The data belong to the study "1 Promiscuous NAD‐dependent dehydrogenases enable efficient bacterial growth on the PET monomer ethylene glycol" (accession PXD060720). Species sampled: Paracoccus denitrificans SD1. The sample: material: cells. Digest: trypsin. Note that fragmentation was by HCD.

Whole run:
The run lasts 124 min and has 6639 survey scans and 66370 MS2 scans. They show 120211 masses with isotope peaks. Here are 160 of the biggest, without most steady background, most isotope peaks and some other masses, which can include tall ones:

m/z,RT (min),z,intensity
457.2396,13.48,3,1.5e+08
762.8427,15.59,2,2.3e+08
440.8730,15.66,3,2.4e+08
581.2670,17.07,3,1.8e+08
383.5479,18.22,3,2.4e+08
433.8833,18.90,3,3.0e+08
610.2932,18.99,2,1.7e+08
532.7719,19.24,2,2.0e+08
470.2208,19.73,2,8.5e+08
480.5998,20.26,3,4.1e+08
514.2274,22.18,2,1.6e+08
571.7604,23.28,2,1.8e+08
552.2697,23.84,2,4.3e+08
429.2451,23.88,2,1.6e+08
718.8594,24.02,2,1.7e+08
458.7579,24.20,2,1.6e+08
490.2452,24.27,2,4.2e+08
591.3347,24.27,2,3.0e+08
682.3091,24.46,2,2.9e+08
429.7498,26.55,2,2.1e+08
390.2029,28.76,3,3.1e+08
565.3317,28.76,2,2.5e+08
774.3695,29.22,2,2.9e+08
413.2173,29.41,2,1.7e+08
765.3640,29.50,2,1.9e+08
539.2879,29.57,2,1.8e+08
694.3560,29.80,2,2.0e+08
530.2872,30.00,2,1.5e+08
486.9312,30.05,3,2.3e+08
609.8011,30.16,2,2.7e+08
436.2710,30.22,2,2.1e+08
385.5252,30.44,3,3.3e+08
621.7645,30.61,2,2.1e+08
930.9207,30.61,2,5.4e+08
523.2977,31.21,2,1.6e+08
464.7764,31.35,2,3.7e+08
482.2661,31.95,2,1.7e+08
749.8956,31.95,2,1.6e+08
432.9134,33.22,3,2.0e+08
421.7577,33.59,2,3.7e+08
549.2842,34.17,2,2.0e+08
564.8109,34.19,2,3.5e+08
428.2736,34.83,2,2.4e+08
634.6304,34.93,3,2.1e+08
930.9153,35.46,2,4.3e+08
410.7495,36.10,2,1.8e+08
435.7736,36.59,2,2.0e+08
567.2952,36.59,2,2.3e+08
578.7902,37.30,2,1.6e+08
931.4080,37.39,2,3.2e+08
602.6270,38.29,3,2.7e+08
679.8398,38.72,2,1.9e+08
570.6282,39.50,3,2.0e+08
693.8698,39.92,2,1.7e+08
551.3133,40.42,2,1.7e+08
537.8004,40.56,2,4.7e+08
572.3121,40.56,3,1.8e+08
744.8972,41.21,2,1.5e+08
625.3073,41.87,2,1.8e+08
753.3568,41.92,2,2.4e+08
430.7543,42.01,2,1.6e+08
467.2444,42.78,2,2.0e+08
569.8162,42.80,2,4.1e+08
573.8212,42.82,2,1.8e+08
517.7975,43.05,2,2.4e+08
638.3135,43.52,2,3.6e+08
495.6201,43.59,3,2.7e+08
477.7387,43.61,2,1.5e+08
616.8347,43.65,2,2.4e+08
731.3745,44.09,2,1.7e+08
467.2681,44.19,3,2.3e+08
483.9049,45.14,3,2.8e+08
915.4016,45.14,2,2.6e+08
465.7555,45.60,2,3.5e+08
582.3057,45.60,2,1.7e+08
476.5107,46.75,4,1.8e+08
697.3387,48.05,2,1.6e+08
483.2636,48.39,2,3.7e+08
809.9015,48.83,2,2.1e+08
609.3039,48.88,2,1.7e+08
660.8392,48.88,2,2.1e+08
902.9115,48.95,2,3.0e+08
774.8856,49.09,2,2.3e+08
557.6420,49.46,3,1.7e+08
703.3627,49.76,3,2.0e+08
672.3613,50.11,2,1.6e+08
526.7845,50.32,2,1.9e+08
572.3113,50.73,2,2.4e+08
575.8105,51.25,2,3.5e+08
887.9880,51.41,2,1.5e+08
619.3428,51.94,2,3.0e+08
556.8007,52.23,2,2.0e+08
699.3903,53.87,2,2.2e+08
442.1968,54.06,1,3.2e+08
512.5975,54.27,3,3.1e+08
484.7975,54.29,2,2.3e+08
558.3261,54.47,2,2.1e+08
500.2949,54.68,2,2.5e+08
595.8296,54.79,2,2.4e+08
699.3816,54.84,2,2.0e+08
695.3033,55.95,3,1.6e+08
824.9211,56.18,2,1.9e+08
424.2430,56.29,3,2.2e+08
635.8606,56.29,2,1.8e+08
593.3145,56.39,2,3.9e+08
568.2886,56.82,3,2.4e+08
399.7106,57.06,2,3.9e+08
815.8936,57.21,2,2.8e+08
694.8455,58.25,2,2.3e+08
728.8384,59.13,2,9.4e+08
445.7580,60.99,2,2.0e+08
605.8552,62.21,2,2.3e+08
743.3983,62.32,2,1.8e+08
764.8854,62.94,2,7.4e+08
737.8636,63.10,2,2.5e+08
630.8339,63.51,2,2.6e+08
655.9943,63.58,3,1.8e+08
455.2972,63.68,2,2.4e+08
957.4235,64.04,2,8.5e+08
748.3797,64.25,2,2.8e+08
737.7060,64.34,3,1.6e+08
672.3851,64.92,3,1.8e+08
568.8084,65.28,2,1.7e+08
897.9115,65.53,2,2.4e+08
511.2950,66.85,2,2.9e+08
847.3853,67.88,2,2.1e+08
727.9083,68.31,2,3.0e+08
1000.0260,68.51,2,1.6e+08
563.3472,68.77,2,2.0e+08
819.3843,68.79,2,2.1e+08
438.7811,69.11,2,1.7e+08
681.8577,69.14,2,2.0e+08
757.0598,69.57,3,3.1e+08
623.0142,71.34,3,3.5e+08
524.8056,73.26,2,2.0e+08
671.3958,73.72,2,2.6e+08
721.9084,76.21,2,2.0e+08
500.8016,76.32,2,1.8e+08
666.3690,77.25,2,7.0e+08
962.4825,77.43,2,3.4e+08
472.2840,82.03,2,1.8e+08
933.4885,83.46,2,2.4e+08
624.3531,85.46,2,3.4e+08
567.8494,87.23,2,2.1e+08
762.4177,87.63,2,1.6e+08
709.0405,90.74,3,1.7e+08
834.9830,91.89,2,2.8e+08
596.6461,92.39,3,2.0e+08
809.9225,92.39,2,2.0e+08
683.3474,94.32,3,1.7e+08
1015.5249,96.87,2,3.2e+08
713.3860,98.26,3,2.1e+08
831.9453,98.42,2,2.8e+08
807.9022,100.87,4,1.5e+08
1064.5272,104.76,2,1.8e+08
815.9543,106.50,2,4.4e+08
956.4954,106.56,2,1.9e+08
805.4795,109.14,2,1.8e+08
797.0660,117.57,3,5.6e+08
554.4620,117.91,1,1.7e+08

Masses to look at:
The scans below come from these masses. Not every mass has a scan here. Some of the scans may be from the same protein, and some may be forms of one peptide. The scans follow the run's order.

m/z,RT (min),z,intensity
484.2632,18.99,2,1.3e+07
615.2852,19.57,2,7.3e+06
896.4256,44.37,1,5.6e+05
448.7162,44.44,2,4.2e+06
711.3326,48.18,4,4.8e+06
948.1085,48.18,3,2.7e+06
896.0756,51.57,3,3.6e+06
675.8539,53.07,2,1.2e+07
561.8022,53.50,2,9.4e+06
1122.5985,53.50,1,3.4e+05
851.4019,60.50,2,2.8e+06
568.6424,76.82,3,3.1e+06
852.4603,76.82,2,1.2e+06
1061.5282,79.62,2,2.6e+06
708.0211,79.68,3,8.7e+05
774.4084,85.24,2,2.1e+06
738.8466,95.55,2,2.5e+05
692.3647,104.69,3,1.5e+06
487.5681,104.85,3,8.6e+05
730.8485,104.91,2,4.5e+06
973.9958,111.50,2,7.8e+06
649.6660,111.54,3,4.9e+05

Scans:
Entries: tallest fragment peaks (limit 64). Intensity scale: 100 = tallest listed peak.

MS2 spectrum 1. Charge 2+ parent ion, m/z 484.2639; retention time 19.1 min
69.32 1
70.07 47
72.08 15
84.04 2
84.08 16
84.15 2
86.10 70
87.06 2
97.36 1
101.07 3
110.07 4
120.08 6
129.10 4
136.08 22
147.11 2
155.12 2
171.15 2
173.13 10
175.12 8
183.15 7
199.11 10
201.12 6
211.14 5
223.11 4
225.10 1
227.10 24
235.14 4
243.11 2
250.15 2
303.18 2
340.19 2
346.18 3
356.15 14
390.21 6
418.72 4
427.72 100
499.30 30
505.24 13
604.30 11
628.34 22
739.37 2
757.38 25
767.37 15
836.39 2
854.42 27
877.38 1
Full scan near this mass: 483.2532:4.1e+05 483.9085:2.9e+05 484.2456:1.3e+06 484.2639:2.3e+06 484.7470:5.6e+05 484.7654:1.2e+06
Marked peaks:
* 175.12 = y1
* 303.18 = y2
* 499.30 = y4
* 250.15 = y4++
* 628.34 = y5
* 757.38 = y6
* 427.72 = y7++
* 211.14 = b2
* 340.19 = b3
* 739.37 = y6-H2O
* 418.72 = y7-H2O++
* 183.15 = a2
* 199.11 = internal-PE-CO
* 227.10 = internal-PE
* 356.15 = internal-PEE
* 70.07 = imm P
* 72.08 = imm V
* 84.04 = imm E-H2O
* 86.10 = imm L/I
* 101.07 = imm Q
Putative IDs:
* IPEEPVQR, probability 0.99
Source protein: Import inner membrane translocase, subunit Tim44 (Pden_2786, A1B5S6)

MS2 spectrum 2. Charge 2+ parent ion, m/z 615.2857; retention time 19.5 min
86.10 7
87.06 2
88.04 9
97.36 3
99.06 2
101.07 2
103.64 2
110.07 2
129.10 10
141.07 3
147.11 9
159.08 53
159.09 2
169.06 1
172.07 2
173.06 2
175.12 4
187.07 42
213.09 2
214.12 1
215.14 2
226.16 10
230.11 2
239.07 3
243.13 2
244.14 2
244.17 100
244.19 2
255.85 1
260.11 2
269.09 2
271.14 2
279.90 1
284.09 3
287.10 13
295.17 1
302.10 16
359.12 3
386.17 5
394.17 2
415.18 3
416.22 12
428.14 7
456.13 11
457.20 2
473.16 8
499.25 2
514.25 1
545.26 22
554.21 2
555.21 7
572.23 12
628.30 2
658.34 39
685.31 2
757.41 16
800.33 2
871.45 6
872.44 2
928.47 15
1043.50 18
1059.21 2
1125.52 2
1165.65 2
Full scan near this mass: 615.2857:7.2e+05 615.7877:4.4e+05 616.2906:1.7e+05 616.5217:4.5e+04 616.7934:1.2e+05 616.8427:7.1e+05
Marked peaks:
* 147.11 = y1
* 244.17 = y2
* 416.22 = y4
* 545.26 = y5
* 658.34 = y6
* 757.41 = y7
* 871.45 = y8
* 928.47 = y9
* 1043.50 = y10
* 187.07 = b2
* 302.10 = b3
* 359.12 = b4
* 473.16 = b5
* 572.23 = b6
* 685.31 = b7
* 129.10 = y1-H2O
* 226.16 = y2-H2O
* 169.06 = b2-H2O
* 284.09 = b3-H2O
* 456.13 = b5-NH3
* 554.21 = b6-H2O
* 555.21 = b6-NH3
* 88.04 = a1
* 159.08 = a2
* 172.07 = internal-GN
* 173.06 = internal-DG
* 213.09 = internal-DP
* 214.12 = internal-NV
* 215.14 = internal-IE-CO
* 243.13 = internal-IE
* 271.14 = internal-GNV
* 287.10 = internal-DGN
* 386.17 = internal-DGNV
* 415.18 = internal-IEGD
* 86.10 = imm L/I
* 87.06 = imm N
Putative IDs:
* DADGNVIEGDPK, probability 0.99
Source protein: Import inner membrane translocase, subunit Tim44 (Pden_2786, A1B5S6)

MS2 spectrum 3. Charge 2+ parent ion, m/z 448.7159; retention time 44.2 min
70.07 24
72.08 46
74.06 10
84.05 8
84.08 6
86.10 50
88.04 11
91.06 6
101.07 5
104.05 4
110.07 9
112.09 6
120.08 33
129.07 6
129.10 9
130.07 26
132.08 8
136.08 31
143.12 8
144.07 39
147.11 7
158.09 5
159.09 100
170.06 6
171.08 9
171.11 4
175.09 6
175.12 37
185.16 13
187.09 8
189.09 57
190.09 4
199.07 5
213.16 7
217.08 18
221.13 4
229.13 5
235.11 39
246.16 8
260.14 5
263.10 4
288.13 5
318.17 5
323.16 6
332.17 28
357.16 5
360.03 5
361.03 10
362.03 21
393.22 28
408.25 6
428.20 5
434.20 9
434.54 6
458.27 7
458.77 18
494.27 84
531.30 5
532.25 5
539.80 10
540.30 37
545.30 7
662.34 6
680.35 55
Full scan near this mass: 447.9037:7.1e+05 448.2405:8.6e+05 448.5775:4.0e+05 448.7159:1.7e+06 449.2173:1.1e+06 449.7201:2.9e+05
Marked peaks:
* 175.12 = y1
* 246.16 = y2
* 393.22 = y3
* 494.27 = y4
* 680.35 = y5
* 217.08 = b2
* 158.09 = y1-NH3
* 229.13 = y2-NH3
* 662.34 = y5-H2O
* 332.17 = y5-NH3++
* 199.07 = b2-H2O
* 88.04 = a1
* 189.09 = a2
* 260.14 = internal-TW-CO
* 288.13 = internal-TW
* 74.06 = imm T
* 112.09 = imm R-NH3
* 120.08 = imm F
* 159.09 = imm W
* 190.09 = a2 isotope
Putative IDs:
* DTWTFAR, probability 0.99
Source protein: Import inner membrane translocase, subunit Tim44 (Pden_2786, A1B5S6)

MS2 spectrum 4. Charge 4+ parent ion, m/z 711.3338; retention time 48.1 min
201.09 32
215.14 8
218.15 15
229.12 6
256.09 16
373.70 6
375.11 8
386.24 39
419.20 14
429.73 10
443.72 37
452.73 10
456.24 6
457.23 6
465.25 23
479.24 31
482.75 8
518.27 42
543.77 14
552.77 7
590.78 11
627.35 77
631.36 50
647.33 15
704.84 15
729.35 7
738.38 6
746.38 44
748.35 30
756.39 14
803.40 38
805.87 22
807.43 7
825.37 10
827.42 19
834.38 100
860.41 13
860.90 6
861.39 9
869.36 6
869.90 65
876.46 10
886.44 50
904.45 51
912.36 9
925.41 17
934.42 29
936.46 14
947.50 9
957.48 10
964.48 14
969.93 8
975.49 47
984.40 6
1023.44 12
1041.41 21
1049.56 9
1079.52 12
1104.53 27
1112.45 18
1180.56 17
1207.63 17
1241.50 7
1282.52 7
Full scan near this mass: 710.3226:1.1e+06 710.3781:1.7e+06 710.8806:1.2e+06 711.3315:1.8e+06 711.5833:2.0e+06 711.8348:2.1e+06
Marked peaks:
* 218.15 = y2
* 386.24 = y4
* 627.35 = y7
* 756.39 = y8
* 827.42 = y9
* 964.48 = y10
* 482.75 = y10++
* 1079.52 = y11
* 1180.56 = y12
* 590.78 = y12++
* 647.33 = y13++
* 704.84 = y14++
* 748.35 = y15++
* 805.87 = y16++
* 834.38 = y17++
* 869.90 = y18++
* 934.42 = y19++
* 969.93 = y20++
* 419.20 = b3
* 518.27 = b4
* 631.36 = b5
* 746.38 = b6
* 373.70 = b6++
* 803.40 = b7
* 904.45 = b8
* 452.73 = b8++
* 975.49 = b9
* 1104.53 = b10
* 552.77 = b10++
* 738.38 = y8-H2O
* 825.37 = y17-H2O++
* 860.90 = y18-H2O++
* 925.41 = y19-H2O++
* 886.44 = b8-H2O
* 443.72 = b8-H2O++
* 957.48 = b9-H2O
* 479.24 = b9-H2O++
* 543.77 = b10-H2O++
* 876.46 = a8
* 947.50 = a9
* 201.09 = internal-AE
* 215.14 = internal-IT
* 229.12 = internal-ID
* 375.11 = internal-GDSD
* 861.39 = y18-H2O++ isotope
Putative IDs:
* RFDVIDGTAEAGDSDITDHAEPGSPAAK, probability 0.99
Source protein: Import inner membrane translocase, subunit Tim44 (Pden_2786, A1B5S6)

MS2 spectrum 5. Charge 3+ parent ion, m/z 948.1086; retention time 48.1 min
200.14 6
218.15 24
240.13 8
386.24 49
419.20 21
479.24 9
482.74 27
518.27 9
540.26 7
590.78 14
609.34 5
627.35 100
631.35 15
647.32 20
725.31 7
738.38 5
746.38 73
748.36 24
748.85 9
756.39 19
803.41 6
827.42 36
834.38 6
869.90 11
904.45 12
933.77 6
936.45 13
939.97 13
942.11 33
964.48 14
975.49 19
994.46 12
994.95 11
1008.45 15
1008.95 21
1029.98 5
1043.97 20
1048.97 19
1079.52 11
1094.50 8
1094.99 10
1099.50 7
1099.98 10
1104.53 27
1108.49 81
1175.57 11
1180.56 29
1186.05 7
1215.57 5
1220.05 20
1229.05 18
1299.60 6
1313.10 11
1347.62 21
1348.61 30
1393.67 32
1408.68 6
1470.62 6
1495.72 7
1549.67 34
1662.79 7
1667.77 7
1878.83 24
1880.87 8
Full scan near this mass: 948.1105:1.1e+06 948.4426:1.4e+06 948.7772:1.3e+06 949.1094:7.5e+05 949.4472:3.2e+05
The same neutral mass as scan 4, in a different charge state and at about the same time. The peaks in common include that scan's y10++, y11, y12, y12++, y13++, y15++, y17++ and y18++.
Marked peaks:
* 218.15 = y2
* 386.24 = y4
* 627.35 = y7
* 756.39 = y8
* 827.42 = y9
* 964.48 = y10
* 482.74 = y10++
* 1079.52 = y11
* 540.26 = y11++
* 1180.56 = y12
* 590.78 = y12++
* 647.32 = y13++
* 1408.68 = y14
* 1495.72 = y15
* 748.36 = y15++
* 1667.77 = y17
* 834.38 = y17++
* 869.90 = y18++
* 1048.97 = y22++
* 419.20 = b3
* 518.27 = b4
* 631.35 = b5
* 746.38 = b6
* 803.41 = b7
* 904.45 = b8
* 975.49 = b9
* 1104.53 = b10
* 1175.57 = b11
* 1347.62 = b13
* 1549.67 = b15
* 1662.79 = b16
* 1878.83 = b18
* 1008.45 = b19++
* 1043.97 = b20++
* 1108.49 = b21++
* 1229.05 = b24++
* 1313.10 = b26++
* 1348.61 = b27++
* 200.14 = y2-H2O
* 609.34 = y7-H2O
* 738.38 = y8-H2O
* 479.24 = b9-H2O++
* 1215.57 = b12-NH3
* 1099.50 = b21-H2O++
* 1099.98 = b21-NH3++
* 1220.05 = b24-H2O++
* 942.11 = precursor-H2O+++
* 240.13 = internal-PAA
* 1008.95 = b19++ isotope
Putative IDs:
* RFDVIDGTAEAGDSDITDHAEPGSPAAK, probability 0.99
Source protein: Import inner membrane translocase, subunit Tim44 (Pden_2786, A1B5S6)

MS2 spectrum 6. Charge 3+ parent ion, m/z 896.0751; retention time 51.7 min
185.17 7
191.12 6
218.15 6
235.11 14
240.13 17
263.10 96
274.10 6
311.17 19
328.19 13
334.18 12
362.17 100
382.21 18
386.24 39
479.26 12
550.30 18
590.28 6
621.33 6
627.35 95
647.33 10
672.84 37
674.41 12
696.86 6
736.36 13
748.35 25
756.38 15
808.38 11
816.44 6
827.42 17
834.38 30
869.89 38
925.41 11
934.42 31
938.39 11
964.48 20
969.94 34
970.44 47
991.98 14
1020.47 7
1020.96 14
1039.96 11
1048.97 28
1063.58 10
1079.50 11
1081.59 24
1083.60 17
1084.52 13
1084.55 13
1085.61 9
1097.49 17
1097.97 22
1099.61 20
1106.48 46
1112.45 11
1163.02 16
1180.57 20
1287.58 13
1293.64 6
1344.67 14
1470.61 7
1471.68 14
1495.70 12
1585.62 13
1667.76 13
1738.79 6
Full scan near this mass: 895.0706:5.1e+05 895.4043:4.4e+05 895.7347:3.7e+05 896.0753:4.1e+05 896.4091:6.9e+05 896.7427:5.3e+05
Relative to scan 5, the neutral mass is about 156.10 Da lighter. The peaks in common include scan 5's y11, y12, y13++, y15, y17, y17++, y18++ and y22++. Moved by the same mass: scan 5's b3 to 263.10 (b2 here), b4 to 362.17 (b3 here), b6 to 590.28 (b5 here), b8 to 748.35 (b7 here).
Marked peaks:
* 218.15 = y2
* 386.24 = y4
* 627.35 = y7
* 756.38 = y8
* 827.42 = y9
* 964.48 = y10
* 1079.50 = y11
* 1180.57 = y12
* 1293.64 = y13
* 647.33 = y13++
* 1495.70 = y15
* 1667.76 = y17
* 834.38 = y17++
* 1738.79 = y18
* 869.89 = y18++
* 934.42 = y19++
* 969.94 = y20++
* 1020.47 = y21++
* 1048.97 = y22++
* 1106.48 = y23++
* 1163.02 = y24++
* 263.10 = b2
* 362.17 = b3
* 590.28 = b5
* 748.35 = b7
* 925.41 = y19-H2O++
* 1039.96 = y22-H2O++
* 1097.49 = y23-H2O++
* 1097.97 = y23-NH3++
* 235.11 = a2
* 334.18 = a3
* 240.13 = internal-PAA
* 274.10 = internal-DGT
* 328.19 = internal-DVI
* 970.44 = y20++ isotope
Putative IDs:
* FDVIDGTAEAGDSDITDHAEPGSPAAK, probability 0.99
Source protein: Import inner membrane translocase, subunit Tim44 (Pden_2786, A1B5S6)

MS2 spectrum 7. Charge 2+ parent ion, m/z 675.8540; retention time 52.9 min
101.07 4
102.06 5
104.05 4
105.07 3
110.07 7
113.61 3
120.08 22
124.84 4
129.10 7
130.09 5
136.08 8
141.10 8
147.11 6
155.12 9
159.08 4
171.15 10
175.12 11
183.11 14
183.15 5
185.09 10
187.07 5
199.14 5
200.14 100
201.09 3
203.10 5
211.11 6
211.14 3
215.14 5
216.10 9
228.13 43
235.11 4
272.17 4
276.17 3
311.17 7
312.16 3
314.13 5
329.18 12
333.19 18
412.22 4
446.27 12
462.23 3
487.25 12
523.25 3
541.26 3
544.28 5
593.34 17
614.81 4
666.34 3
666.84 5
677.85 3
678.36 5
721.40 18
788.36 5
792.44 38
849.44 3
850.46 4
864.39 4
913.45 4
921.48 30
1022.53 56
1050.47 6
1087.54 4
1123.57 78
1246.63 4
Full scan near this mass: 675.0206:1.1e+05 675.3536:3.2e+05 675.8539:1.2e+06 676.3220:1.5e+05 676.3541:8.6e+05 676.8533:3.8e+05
Marked peaks:
* 175.12 = y1
* 276.17 = y2
* 333.19 = y3
* 446.27 = y4
* 593.34 = y5
* 721.40 = y6
* 792.44 = y7
* 921.48 = y8
* 1022.53 = y9
* 1123.57 = y10
* 228.13 = b2
* 329.18 = b3
* 211.11 = b2-NH3
* 311.17 = b3-H2O
* 312.16 = b3-NH3
* 412.22 = b4-H2O
* 541.26 = b5-H2O
* 200.14 = a2
* 666.84 = precursor-H2O++
* 159.08 = internal-GT
* 185.09 = internal-TT-H2O
* 201.09 = internal-EA
* 203.10 = internal-TT
* 215.14 = internal-LT
* 101.07 = imm Q
* 102.06 = imm E
* 120.08 = imm F
Putative IDs:
* NLTTEAQFLGTR, probability 0.99
Source protein: Import inner membrane translocase, subunit Tim44 (Pden_2786, A1B5S6)

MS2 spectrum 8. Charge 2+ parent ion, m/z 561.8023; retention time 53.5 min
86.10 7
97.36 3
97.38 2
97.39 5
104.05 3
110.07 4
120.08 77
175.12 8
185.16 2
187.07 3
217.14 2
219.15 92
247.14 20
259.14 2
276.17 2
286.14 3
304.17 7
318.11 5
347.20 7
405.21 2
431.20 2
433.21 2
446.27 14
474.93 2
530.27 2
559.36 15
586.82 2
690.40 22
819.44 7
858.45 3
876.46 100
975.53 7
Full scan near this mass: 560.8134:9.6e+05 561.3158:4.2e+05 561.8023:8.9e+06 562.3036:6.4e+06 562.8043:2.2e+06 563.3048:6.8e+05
Marked peaks:
* 175.12 = y1
* 276.17 = y2
* 347.20 = y3
* 446.27 = y4
* 559.36 = y5
* 690.40 = y6
* 819.44 = y7
* 876.46 = y8
* 975.53 = y9
* 247.14 = b2
* 304.17 = b3
* 433.21 = b4
* 259.14 = y2-NH3
* 858.45 = y8-H2O
* 219.15 = a2
* 405.21 = a4
* 187.07 = internal-GE
* 286.14 = internal-VGE
* 318.11 = internal-GEM
* 431.20 = internal-GEMI
* 86.10 = imm L/I
* 104.05 = imm M
* 120.08 = imm F
Putative IDs:
* FVGEMIVATR, probability 0.99
Source protein: Import inner membrane translocase, subunit Tim44 (Pden_2786, A1B5S6)

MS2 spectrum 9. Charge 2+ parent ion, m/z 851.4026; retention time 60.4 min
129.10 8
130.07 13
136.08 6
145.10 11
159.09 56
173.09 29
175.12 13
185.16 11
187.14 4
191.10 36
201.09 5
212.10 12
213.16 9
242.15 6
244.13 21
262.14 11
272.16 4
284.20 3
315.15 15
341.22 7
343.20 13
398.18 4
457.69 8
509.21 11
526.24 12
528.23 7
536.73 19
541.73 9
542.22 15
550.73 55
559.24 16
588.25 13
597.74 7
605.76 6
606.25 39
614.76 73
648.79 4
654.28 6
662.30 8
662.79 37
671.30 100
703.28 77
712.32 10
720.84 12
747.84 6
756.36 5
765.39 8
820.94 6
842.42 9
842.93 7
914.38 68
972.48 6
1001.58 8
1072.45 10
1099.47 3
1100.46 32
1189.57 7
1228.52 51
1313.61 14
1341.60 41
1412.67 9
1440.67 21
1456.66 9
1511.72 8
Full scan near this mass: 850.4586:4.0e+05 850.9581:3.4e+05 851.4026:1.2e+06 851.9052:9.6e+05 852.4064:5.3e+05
Marked peaks:
* 191.10 = y2
* 262.14 = y3
* 588.25 = b5
* 703.28 = b6
* 914.38 = b8
* 457.69 = b8++
* 1100.46 = b9
* 550.73 = b9++
* 1228.52 = b10
* 614.76 = b10++
* 1341.60 = b11
* 671.30 = b11++
* 1440.67 = b12
* 720.84 = b12++
* 756.36 = b13++
* 173.09 = y2-H2O
* 244.13 = y3-H2O
* 343.20 = y4-H2O
* 541.73 = b9-H2O++
* 542.22 = b9-NH3++
* 605.76 = b10-H2O++
* 606.25 = b10-NH3++
* 662.30 = b11-H2O++
* 662.79 = b11-NH3++
* 712.32 = b12-NH3++
* 747.84 = b13-NH3++
* 1313.61 = a11
* 1412.67 = a12
* 185.16 = internal-LV-CO
* 212.10 = internal-PN
* 213.16 = internal-LV
* 242.15 = internal-QL
* 272.16 = internal-VAT
* 284.20 = internal-LVA
* 315.15 = internal-WQ
* 341.22 = internal-QLV
* 398.18 = internal-PNW
* 526.24 = internal-PNWQ
* 159.09 = imm W
Putative IDs:
* RMGQDDPNWQLVATA, probability 0.99
Source protein: Import inner membrane translocase, subunit Tim44 (Pden_2786, A1B5S6)

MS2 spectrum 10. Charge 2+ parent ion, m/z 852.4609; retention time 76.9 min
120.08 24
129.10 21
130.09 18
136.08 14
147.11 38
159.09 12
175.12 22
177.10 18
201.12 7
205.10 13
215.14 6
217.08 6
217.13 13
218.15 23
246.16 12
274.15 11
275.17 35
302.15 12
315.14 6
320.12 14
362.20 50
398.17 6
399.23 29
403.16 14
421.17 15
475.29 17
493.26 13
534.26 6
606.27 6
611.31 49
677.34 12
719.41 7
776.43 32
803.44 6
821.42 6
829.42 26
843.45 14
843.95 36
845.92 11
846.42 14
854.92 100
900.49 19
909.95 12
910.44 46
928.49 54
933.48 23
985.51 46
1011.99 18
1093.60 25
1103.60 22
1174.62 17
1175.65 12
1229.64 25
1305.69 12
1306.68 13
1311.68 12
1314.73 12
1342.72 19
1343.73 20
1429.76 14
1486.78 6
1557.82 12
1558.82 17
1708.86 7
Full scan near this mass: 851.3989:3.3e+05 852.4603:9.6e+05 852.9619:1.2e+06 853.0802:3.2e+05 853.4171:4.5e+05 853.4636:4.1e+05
Marked peaks:
* 147.11 = y1
* 218.15 = y2
* 275.17 = y3
* 362.20 = y4
* 475.29 = y5
* 719.41 = y7
* 776.43 = y8
* 1093.60 = y11
* 1305.69 = y13
* 399.23 = b3
* 611.31 = b5
* 829.42 = b7
* 928.49 = b8
* 985.51 = b9
* 493.26 = b9++
* 1229.64 = b11
* 1342.72 = b12
* 1429.76 = b13
* 1486.78 = b14
* 1557.82 = b15
* 129.10 = y1-H2O
* 130.09 = y1-NH3
* 201.12 = y2-NH3
* 900.49 = a8
* 1314.73 = a12
* 843.45 = precursor-H2O++
* 843.95 = precursor-NH3++
* 302.15 = internal-GPF
* 120.08 = imm F
* 1343.73 = b12 isotope
* 1558.82 = b15 isotope
Putative IDs:
* RIEPDFAVGPFLSGAK, probability 0.99
Source protein: Import inner membrane translocase, subunit Tim44 (Pden_2786, A1B5S6)
Likely interfering peptide: GFDTLWQPGQDHAGIATQMVVER (3+, m/z 852.75): y1 175.12, b2 205.10, b3 320.12, b4 421.17, b5 534.26, y8 933.48, y11 1174.62, y12 1311.68

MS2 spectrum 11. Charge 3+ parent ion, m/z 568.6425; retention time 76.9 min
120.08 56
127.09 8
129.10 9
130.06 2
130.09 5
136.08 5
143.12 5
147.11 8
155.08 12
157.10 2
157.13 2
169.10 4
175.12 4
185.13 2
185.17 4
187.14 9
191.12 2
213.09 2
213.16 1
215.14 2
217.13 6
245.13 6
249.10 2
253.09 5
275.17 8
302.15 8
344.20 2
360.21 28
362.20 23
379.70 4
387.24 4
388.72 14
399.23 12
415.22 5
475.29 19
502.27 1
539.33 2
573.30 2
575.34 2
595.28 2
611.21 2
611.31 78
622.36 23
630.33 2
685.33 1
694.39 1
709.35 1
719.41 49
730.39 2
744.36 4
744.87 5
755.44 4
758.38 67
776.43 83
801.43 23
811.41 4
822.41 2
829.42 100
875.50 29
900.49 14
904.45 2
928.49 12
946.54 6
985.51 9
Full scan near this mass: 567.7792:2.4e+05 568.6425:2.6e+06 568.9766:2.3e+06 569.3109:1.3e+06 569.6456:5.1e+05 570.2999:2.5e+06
Same neutral mass as scan 10, at another charge and at about the same time. Recurring here: that scan's b8, b9, y1, y3, y4, y5, y7 and y8.
Marked peaks:
* 147.11 = y1
* 275.17 = y3
* 362.20 = y4
* 475.29 = y5
* 622.36 = y6
* 719.41 = y7
* 360.21 = y7++
* 776.43 = y8
* 388.72 = y8++
* 875.50 = y9
* 946.54 = y10
* 399.23 = b3
* 611.31 = b5
* 758.38 = b6
* 379.70 = b6++
* 829.42 = b7
* 928.49 = b8
* 985.51 = b9
* 129.10 = y1-H2O
* 130.09 = y1-NH3
* 344.20 = y4-H2O
* 709.35 = y14-NH3++
* 127.09 = b2-NH3++
* 191.12 = b3-H2O++
* 811.41 = b7-H2O
* 730.39 = a6
* 801.43 = a7
* 900.49 = a8
* 155.08 = internal-GP
* 157.10 = internal-VG
* 213.09 = internal-PD
* 217.13 = internal-PF-CO
* 245.13 = internal-PF
* 302.15 = internal-GPF
* 502.27 = internal-PFLSG
* 573.30 = internal-PFLSGA
* 120.08 = imm F
Putative IDs:
* RIEPDFAVGPFLSGAK, probability 0.99
Source protein: Import inner membrane translocase, subunit Tim44 (Pden_2786, A1B5S6)

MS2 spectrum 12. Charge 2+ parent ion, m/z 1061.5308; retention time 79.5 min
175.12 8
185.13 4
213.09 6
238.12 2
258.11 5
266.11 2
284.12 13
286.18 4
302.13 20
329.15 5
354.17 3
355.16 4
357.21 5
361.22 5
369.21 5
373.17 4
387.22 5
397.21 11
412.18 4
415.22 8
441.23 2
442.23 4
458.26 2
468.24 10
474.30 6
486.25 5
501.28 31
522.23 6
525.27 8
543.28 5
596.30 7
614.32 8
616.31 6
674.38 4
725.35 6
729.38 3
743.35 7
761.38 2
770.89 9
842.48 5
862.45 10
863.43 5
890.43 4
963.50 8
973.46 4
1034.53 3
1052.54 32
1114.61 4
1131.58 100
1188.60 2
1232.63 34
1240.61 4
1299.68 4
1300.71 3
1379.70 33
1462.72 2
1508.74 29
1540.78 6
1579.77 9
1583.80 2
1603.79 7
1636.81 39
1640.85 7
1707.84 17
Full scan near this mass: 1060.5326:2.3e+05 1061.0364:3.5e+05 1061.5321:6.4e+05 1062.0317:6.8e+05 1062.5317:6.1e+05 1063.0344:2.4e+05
Marked peaks:
* 175.12 = y1
* 361.22 = y3
* 474.30 = y4
* 674.38 = y6
* 963.50 = y9
* 1034.53 = y10
* 1131.58 = y11
* 1232.63 = y12
* 1379.70 = y13
* 1508.74 = y14
* 1579.77 = y15
* 1636.81 = y16
* 1707.84 = y17
* 302.13 = b3
* 415.22 = b4
* 486.25 = b5
* 543.28 = b6
* 614.32 = b7
* 743.35 = b8
* 890.43 = b9
* 213.09 = b2-H2O
* 284.12 = b3-H2O
* 397.21 = b4-H2O
* 468.24 = b5-H2O
* 525.27 = b6-H2O
* 596.30 = b7-H2O
* 725.35 = b8-H2O
* 973.46 = b10-H2O
* 387.22 = a4
* 458.26 = a5
* 185.13 = internal-AL
* 258.11 = internal-GAE
* 286.18 = internal-TAL
* 329.15 = internal-AGAE
* 357.21 = internal-TALA
Putative IDs:
* ETALAGAEFTPATGMAELSVR, probability 0.99
Source protein: Import inner membrane translocase, subunit Tim44 (Pden_2786, A1B5S6)

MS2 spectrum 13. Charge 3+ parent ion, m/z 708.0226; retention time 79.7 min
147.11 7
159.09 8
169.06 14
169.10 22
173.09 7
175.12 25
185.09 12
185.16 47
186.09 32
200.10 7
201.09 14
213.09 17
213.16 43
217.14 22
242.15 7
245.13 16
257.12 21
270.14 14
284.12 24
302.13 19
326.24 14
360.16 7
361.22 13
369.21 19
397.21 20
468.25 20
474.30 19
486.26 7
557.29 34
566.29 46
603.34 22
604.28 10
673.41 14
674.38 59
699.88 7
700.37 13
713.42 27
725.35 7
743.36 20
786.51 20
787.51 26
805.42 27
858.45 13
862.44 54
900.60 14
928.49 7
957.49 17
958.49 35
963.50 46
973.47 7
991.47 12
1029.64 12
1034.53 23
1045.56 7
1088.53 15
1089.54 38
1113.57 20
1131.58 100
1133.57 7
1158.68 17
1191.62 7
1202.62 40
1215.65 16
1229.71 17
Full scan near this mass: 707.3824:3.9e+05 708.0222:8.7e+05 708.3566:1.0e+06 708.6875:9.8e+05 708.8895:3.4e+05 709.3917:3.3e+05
Same neutral mass as scan 12, at another charge and at about the same time. Recurring here: that scan's b8, y1, y3, y4, y6, y9, y10 and y11.
Marked peaks:
* 175.12 = y1
* 361.22 = y3
* 474.30 = y4
* 603.34 = y5
* 674.38 = y6
* 805.42 = y7
* 862.44 = y8
* 963.50 = y9
* 1034.53 = y10
* 1131.58 = y11
* 566.29 = y11++
* 302.13 = b3
* 486.26 = b5
* 743.36 = b8
* 991.47 = b10
* 1088.53 = b11
* 1113.57 = y11-H2O
* 557.29 = y11-H2O++
* 213.09 = b2-H2O
* 284.12 = b3-H2O
* 397.21 = b4-H2O
* 468.25 = b5-H2O
* 725.35 = b8-H2O
* 973.47 = b10-H2O
* 169.10 = internal-PA
* 173.09 = internal-TA
* 200.10 = internal-AGA
* 201.09 = internal-AE
* 242.15 = internal-LAG
* 270.14 = internal-TPA
Putative IDs:
* ETALAGAEFTPATGMAELSVR, probability 0.99
Source protein: Import inner membrane translocase, subunit Tim44 (Pden_2786, A1B5S6)

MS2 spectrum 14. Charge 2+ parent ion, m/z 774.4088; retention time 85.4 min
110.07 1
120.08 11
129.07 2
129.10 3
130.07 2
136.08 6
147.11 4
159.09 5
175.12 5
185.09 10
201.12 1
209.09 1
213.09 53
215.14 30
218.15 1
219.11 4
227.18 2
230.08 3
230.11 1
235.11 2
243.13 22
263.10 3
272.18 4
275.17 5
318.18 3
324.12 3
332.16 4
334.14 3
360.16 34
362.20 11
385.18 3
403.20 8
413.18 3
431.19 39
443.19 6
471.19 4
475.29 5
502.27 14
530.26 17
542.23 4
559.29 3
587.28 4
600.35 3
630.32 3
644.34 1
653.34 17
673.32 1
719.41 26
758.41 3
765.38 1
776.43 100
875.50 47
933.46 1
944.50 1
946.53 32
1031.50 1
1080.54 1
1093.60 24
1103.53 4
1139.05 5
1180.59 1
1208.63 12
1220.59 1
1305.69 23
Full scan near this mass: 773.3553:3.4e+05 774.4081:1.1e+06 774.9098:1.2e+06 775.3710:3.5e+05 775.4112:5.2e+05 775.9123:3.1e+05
Relative to scan 11, the neutral mass is about 156.10 Da lighter. The peaks in common include scan 11's y1, y3, y4, y5, y7, y8, y9 and y10. Shifted by that mass: scan 11's b3 to 243.13 (b2 here), b7 to 673.32 (b6 here).
Marked peaks:
* 147.11 = y1
* 218.15 = y2
* 275.17 = y3
* 362.20 = y4
* 475.29 = y5
* 719.41 = y7
* 776.43 = y8
* 875.50 = y9
* 946.53 = y10
* 1093.60 = y11
* 1208.63 = y12
* 1305.69 = y13
* 653.34 = y13++
* 243.13 = b2
* 673.32 = b6
* 129.10 = y1-H2O
* 201.12 = y2-NH3
* 758.41 = y8-H2O
* 644.34 = y13-H2O++
* 215.14 = a2
* 129.07 = internal-GA
* 185.09 = internal-PD-CO
* 213.09 = internal-PD
* 219.11 = internal-FA
* 235.11 = internal-DF-CO
* 263.10 = internal-DF
* 318.18 = internal-FAV
* 334.14 = internal-DFA
* 360.16 = internal-PDF
* 431.19 = internal-PDFA
* 502.27 = internal-PFLSG
* 530.26 = internal-PDFAV
* 587.28 = internal-PDFAVG
* 120.08 = imm F
Putative IDs:
* IEPDFAVGPFLSGAK, probability 0.99
Source protein: Import inner membrane translocase, subunit Tim44 (Pden_2786, A1B5S6)

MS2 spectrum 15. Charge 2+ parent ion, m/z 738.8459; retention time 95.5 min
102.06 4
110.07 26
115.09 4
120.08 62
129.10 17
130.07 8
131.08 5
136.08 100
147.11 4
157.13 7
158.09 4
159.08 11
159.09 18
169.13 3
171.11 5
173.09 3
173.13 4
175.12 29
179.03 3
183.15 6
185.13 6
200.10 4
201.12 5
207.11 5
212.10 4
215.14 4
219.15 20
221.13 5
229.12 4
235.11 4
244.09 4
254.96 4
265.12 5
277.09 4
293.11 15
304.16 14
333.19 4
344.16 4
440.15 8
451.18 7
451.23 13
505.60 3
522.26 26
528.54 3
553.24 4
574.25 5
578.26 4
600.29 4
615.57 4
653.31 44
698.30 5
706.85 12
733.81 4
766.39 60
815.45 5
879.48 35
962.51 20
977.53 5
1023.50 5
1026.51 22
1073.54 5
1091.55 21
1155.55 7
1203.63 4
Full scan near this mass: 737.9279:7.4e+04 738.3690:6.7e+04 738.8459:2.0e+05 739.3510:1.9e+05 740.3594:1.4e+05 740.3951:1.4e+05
Marked peaks:
* 175.12 = y1
* 304.16 = y2
* 451.23 = y3
* 522.26 = y4
* 653.31 = y5
* 766.39 = y6
* 879.48 = y7
* 1026.51 = y8
* 1155.55 = y9
* 159.08 = b2
* 451.18 = b4
* 158.09 = y1-NH3
* 962.51 = y8-CH4SO
* 1091.55 = y9-CH4SO
* 131.08 = a2
* 706.85 = precursor-CH4SO++
* 207.11 = internal-AY-CO
* 235.11 = internal-AY
* 265.12 = internal-YE-CO
* 277.09 = internal-EM[Oxidation]
* 293.11 = internal-YE
* 440.15 = internal-YEM[Oxidation]
* 553.24 = internal-YEM[Oxidation]I
* 102.06 = imm E
* 120.08 = imm F
* 136.08 = imm Y
Putative IDs:
* SAYEM[Oxidation]ILMAFER, probability 0.99
Source protein: Import inner membrane translocase, subunit Tim44 (Pden_2786, A1B5S6)

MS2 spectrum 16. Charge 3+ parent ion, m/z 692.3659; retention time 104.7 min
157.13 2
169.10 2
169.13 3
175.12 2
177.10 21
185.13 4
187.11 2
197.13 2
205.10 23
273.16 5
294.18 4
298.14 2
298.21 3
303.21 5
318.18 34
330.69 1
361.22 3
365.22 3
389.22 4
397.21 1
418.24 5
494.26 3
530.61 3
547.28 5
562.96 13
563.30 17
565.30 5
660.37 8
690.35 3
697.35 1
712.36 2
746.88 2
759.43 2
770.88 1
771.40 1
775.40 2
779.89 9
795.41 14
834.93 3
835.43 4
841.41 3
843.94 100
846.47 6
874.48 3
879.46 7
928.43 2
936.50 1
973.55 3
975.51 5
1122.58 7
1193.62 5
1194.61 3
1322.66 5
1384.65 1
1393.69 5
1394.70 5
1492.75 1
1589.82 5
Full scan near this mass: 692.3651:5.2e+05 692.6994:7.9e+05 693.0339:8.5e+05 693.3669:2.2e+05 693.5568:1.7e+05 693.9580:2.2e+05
Marked peaks:
* 303.21 = y2
* 418.24 = y3
* 547.28 = y4
* 660.37 = y5
* 330.69 = y5++
* 759.43 = y6
* 846.47 = y7
* 975.51 = y8
* 1122.58 = y9
* 1193.62 = y10
* 1322.66 = y11
* 1393.69 = y12
* 697.35 = y12++
* 1492.75 = y13
* 746.88 = y13++
* 1589.82 = y14
* 795.41 = y14++
* 843.94 = y15++
* 879.46 = y16++
* 205.10 = b2
* 318.18 = b3
* 389.22 = b4
* 834.93 = y15-H2O++
* 835.43 = y15-NH3++
* 177.10 = a2
* 361.22 = a4
* 157.13 = internal-LA-CO
* 169.10 = internal-AP
* 169.13 = internal-PV-CO
* 185.13 = internal-LA
* 187.11 = internal-SV
* 197.13 = internal-PV
* 294.18 = internal-PPV
* 365.22 = internal-APPV
* 397.21 = internal-PVAE
* 494.26 = internal-PPVAE
* 565.30 = internal-PPVAEA
* 1394.70 = y12 isotope
Putative IDs:
* GFLAPPVAEAFESVIEDRK, probability 0.99
Source protein: Import inner membrane translocase, subunit Tim44 (Pden_2786, A1B5S6)

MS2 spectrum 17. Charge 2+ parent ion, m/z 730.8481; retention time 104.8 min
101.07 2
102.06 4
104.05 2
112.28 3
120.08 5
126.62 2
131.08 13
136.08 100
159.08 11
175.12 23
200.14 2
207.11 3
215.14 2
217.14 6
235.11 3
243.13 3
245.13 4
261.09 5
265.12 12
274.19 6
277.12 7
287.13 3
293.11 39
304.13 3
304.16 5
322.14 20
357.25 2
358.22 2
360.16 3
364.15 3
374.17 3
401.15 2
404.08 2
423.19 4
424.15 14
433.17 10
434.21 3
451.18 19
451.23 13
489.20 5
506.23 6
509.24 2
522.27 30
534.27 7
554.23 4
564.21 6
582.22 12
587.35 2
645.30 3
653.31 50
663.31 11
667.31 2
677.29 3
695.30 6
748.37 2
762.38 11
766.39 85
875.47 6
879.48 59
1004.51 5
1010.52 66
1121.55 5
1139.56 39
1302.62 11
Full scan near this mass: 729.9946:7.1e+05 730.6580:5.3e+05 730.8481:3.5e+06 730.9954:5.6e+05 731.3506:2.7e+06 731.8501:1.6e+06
Compared with scan 15, this peptide measures about 16.00 Da lighter. Shared peaks include scan 15's b4, y1, y2, y3, y4, y5, y6 and y7. Shifted by that mass: scan 15's y8 to 1010.52, y9 to 1139.56.
Marked peaks:
* 175.12 = y1
* 304.16 = y2
* 451.23 = y3
* 522.27 = y4
* 653.31 = y5
* 766.39 = y6
* 879.48 = y7
* 1010.52 = y8
* 1139.56 = y9
* 1302.62 = y10
* 159.08 = b2
* 322.14 = b3
* 451.18 = b4
* 582.22 = b5
* 695.30 = b6
* 287.13 = y2-NH3
* 748.37 = y6-H2O
* 1121.55 = y9-H2O
* 304.13 = b3-H2O
* 433.17 = b4-H2O
* 564.21 = b5-H2O
* 677.29 = b6-H2O
* 131.08 = a2
* 423.19 = a4
* 554.23 = a5
* 667.31 = a6
* 207.11 = internal-AY-CO
* 217.14 = internal-MI-CO
* 235.11 = internal-AY
* 245.13 = internal-MI
* 261.09 = internal-EM
* 265.12 = internal-YE-CO
* 277.12 = internal-FE
* 293.11 = internal-YE
* 358.22 = internal-MIL
* 364.15 = internal-AYE
* 374.17 = internal-EMI
* 424.15 = internal-YEM
* 102.06 = imm E
* 104.05 = imm M
* 120.08 = imm F
* 136.08 = imm Y
Putative IDs:
* SAYEMILMAFER, probability 0.99
Source protein: Import inner membrane translocase, subunit Tim44 (Pden_2786, A1B5S6)

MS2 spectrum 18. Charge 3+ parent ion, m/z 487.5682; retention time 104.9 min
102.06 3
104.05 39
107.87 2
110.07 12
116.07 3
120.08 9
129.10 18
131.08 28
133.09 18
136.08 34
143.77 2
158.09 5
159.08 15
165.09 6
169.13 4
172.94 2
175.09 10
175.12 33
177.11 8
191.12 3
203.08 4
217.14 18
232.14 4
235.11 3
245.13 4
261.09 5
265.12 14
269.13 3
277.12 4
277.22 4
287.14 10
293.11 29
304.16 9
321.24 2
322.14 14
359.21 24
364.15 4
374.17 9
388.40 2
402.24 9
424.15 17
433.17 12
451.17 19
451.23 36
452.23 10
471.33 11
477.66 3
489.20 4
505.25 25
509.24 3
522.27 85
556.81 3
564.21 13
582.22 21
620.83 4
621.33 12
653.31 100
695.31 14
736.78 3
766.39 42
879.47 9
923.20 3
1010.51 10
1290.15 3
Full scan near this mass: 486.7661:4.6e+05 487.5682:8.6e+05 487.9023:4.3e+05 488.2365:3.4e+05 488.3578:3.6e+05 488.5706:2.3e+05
Same neutral mass as scan 17, in a different charge state and at about the same time. Shared peaks include scan 17's y1, y2, y3, y4, y5, y6, y7 and y8.
Marked peaks:
* 175.12 = y1
* 304.16 = y2
* 451.23 = y3
* 522.27 = y4
* 653.31 = y5
* 766.39 = y6
* 879.47 = y7
* 1010.51 = y8
* 159.08 = b2
* 322.14 = b3
* 582.22 = b5
* 695.31 = b6
* 158.09 = y1-NH3
* 287.14 = y2-NH3
* 433.17 = b4-H2O
* 564.21 = b5-H2O
* 131.08 = a2
* 175.09 = internal-MA-CO
* 203.08 = internal-MA
* 217.14 = internal-MI-CO
* 235.11 = internal-AY
* 245.13 = internal-MI
* 261.09 = internal-EM
* 265.12 = internal-YE-CO
* 277.12 = internal-FE
* 293.11 = internal-YE
* 364.15 = internal-AYE
* 374.17 = internal-EMI
* 424.15 = internal-YEM
* 102.06 = imm E
* 104.05 = imm M
* 120.08 = imm F
* 136.08 = imm Y
Putative IDs:
* SAYEMILMAFER, probability 0.99
Source protein: Import inner membrane translocase, subunit Tim44 (Pden_2786, A1B5S6)

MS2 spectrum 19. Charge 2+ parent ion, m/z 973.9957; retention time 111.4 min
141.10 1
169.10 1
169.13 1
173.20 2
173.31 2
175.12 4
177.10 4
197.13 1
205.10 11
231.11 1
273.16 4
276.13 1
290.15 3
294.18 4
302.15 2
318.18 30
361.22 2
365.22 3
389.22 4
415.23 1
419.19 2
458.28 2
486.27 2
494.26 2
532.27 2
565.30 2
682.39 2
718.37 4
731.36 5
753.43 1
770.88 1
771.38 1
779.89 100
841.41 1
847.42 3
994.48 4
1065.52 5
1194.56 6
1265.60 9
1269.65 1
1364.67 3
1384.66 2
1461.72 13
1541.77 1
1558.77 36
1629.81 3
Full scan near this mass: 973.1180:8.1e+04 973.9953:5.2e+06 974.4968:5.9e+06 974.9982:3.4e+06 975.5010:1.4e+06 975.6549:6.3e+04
Relative to scan 16, the neutral mass is about 128.10 Da lighter. The peaks in common include that scan's b2, b3 and b4. Moved by the same mass: that scan's y2 to 175.12 (y1 here), y3 to 290.15 (y2 here), y4 to 419.19 (y3 here), y5 to 532.27 (y4 here), y7 to 718.37 (y6 here).
Marked peaks:
* 175.12 = y1
* 290.15 = y2
* 419.19 = y3
* 532.27 = y4
* 718.37 = y6
* 847.42 = y7
* 994.48 = y8
* 1065.52 = y9
* 1194.56 = y10
* 1265.60 = y11
* 1364.67 = y12
* 1461.72 = y13
* 731.36 = y13++
* 1558.77 = y14
* 779.89 = y14++
* 1629.81 = y15
* 205.10 = b2
* 318.18 = b3
* 389.22 = b4
* 486.27 = b5
* 682.39 = b7
* 753.43 = b8
* 770.88 = y14-H2O++
* 771.38 = y14-NH3++
* 177.10 = a2
* 361.22 = a4
* 458.28 = a5
* 141.10 = internal-AP-CO
* 169.10 = internal-AP
* 169.13 = internal-PV-CO
* 197.13 = internal-PV
* 294.18 = internal-PPV
* 365.22 = internal-APPV
* 494.26 = internal-PPVAE
* 565.30 = internal-PPVAEA
Putative IDs:
* GFLAPPVAEAFESVIEDR, probability 0.99
Source protein: Import inner membrane translocase, subunit Tim44 (Pden_2786, A1B5S6)

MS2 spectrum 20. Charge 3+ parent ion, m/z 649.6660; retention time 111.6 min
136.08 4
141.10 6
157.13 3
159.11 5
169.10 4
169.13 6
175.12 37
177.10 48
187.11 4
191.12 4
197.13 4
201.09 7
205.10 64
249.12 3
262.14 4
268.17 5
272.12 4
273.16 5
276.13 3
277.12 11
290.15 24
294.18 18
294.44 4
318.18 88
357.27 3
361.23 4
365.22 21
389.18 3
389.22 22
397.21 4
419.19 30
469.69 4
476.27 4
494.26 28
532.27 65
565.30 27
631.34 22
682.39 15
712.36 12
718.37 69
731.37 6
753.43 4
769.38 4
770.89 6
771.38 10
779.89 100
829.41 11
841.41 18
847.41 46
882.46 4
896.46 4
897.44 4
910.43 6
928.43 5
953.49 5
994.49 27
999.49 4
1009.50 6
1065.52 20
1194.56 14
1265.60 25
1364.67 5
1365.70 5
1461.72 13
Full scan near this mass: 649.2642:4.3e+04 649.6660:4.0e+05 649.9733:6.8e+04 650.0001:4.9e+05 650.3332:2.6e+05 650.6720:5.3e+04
Same neutral mass as scan 19, in a different charge state and at about the same time. Shared peaks include that scan's y8, y9, y10, y11, y12, y13, y13++ and y14++.
Marked peaks:
* 175.12 = y1
* 290.15 = y2
* 419.19 = y3
* 532.27 = y4
* 631.34 = y5
* 718.37 = y6
* 847.41 = y7
* 994.49 = y8
* 1065.52 = y9
* 1194.56 = y10
* 1265.60 = y11
* 1364.67 = y12
* 1461.72 = y13
* 731.37 = y13++
* 779.89 = y14++
* 205.10 = b2
* 318.18 = b3
* 389.22 = b4
* 682.39 = b7
* 753.43 = b8
* 882.46 = b9
* 829.41 = y7-H2O
* 770.89 = y14-H2O++
* 771.38 = y14-NH3++
* 177.10 = a2
* 361.23 = a4
* 141.10 = internal-AP-CO
* 159.11 = internal-SV-CO
* 169.10 = internal-AP
* 169.13 = internal-PV-CO
* 187.11 = internal-SV
* 197.13 = internal-PV
* 201.09 = internal-AE
* 249.12 = internal-FE-CO
* 268.17 = internal-PVA
* 272.12 = internal-AEA
* 277.12 = internal-FE
* 294.18 = internal-PPV
* 365.22 = internal-APPV
* 397.21 = internal-PVAE
* 494.26 = internal-PPVAE
* 565.30 = internal-PPVAEA
Putative IDs:
* GFLAPPVAEAFESVIEDR, probability 0.99
Source protein: Import inner membrane translocase, subunit Tim44 (Pden_2786, A1B5S6)

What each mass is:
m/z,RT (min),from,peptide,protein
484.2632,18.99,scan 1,IPEEPVQR,"Import inner membrane translocase, subunit Tim44 (A1B5S6)"
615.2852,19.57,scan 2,DADGNVIEGDPK,"Import inner membrane translocase, subunit Tim44 (A1B5S6)"
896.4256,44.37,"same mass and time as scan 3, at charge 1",DTWTFAR,"Import inner membrane translocase, subunit Tim44 (A1B5S6)"
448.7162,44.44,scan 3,DTWTFAR,"Import inner membrane translocase, subunit Tim44 (A1B5S6)"
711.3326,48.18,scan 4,RFDVIDGTAEAGDSDITDHAEPGSPAAK,"Import inner membrane translocase, subunit Tim44 (A1B5S6)"
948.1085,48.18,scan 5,RFDVIDGTAEAGDSDITDHAEPGSPAAK,"Import inner membrane translocase, subunit Tim44 (A1B5S6)"
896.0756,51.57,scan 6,FDVIDGTAEAGDSDITDHAEPGSPAAK,"Import inner membrane translocase, subunit Tim44 (A1B5S6)"
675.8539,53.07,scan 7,NLTTEAQFLGTR,"Import inner membrane translocase, subunit Tim44 (A1B5S6)"
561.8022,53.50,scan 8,FVGEMIVATR,"Import inner membrane translocase, subunit Tim44 (A1B5S6)"
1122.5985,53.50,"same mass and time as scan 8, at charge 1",FVGEMIVATR,"Import inner membrane translocase, subunit Tim44 (A1B5S6)"
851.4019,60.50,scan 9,RMGQDDPNWQLVATA,"Import inner membrane translocase, subunit Tim44 (A1B5S6)"
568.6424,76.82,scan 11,RIEPDFAVGPFLSGAK,"Import inner membrane translocase, subunit Tim44 (A1B5S6)"
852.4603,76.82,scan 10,RIEPDFAVGPFLSGAK,"Import inner membrane translocase, subunit Tim44 (A1B5S6)"
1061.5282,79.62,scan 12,ETALAGAEFTPATGMAELSVR,"Import inner membrane translocase, subunit Tim44 (A1B5S6)"
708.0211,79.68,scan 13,ETALAGAEFTPATGMAELSVR,"Import inner membrane translocase, subunit Tim44 (A1B5S6)"
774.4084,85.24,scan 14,IEPDFAVGPFLSGAK,"Import inner membrane translocase, subunit Tim44 (A1B5S6)"
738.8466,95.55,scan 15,SAYEM[Oxidation]ILMAFER,"Import inner membrane translocase, subunit Tim44 (A1B5S6)"
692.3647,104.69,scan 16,GFLAPPVAEAFESVIEDRK,"Import inner membrane translocase, subunit Tim44 (A1B5S6)"
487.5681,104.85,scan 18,SAYEMILMAFER,"Import inner membrane translocase, subunit Tim44 (A1B5S6)"
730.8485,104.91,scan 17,SAYEMILMAFER,"Import inner membrane translocase, subunit Tim44 (A1B5S6)"
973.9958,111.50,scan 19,GFLAPPVAEAFESVIEDR,"Import inner membrane translocase, subunit Tim44 (A1B5S6)"
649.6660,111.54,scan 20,GFLAPPVAEAFESVIEDR,"Import inner membrane translocase, subunit Tim44 (A1B5S6)"

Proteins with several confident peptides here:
- Scans 1, 2, 3, 4, 5, 6, 7, 8, 9, 10, 11, 12, 13, 14, 15, 16, 17, 18, 19 and 20: 14 peptides of Import inner membrane translocase, subunit Tim44 (Pden_2786, A1B5S6). These scans cover residues 37-44, 46-73, 80-107, 115-133, 136-190 and 197-218 of its 218 residues.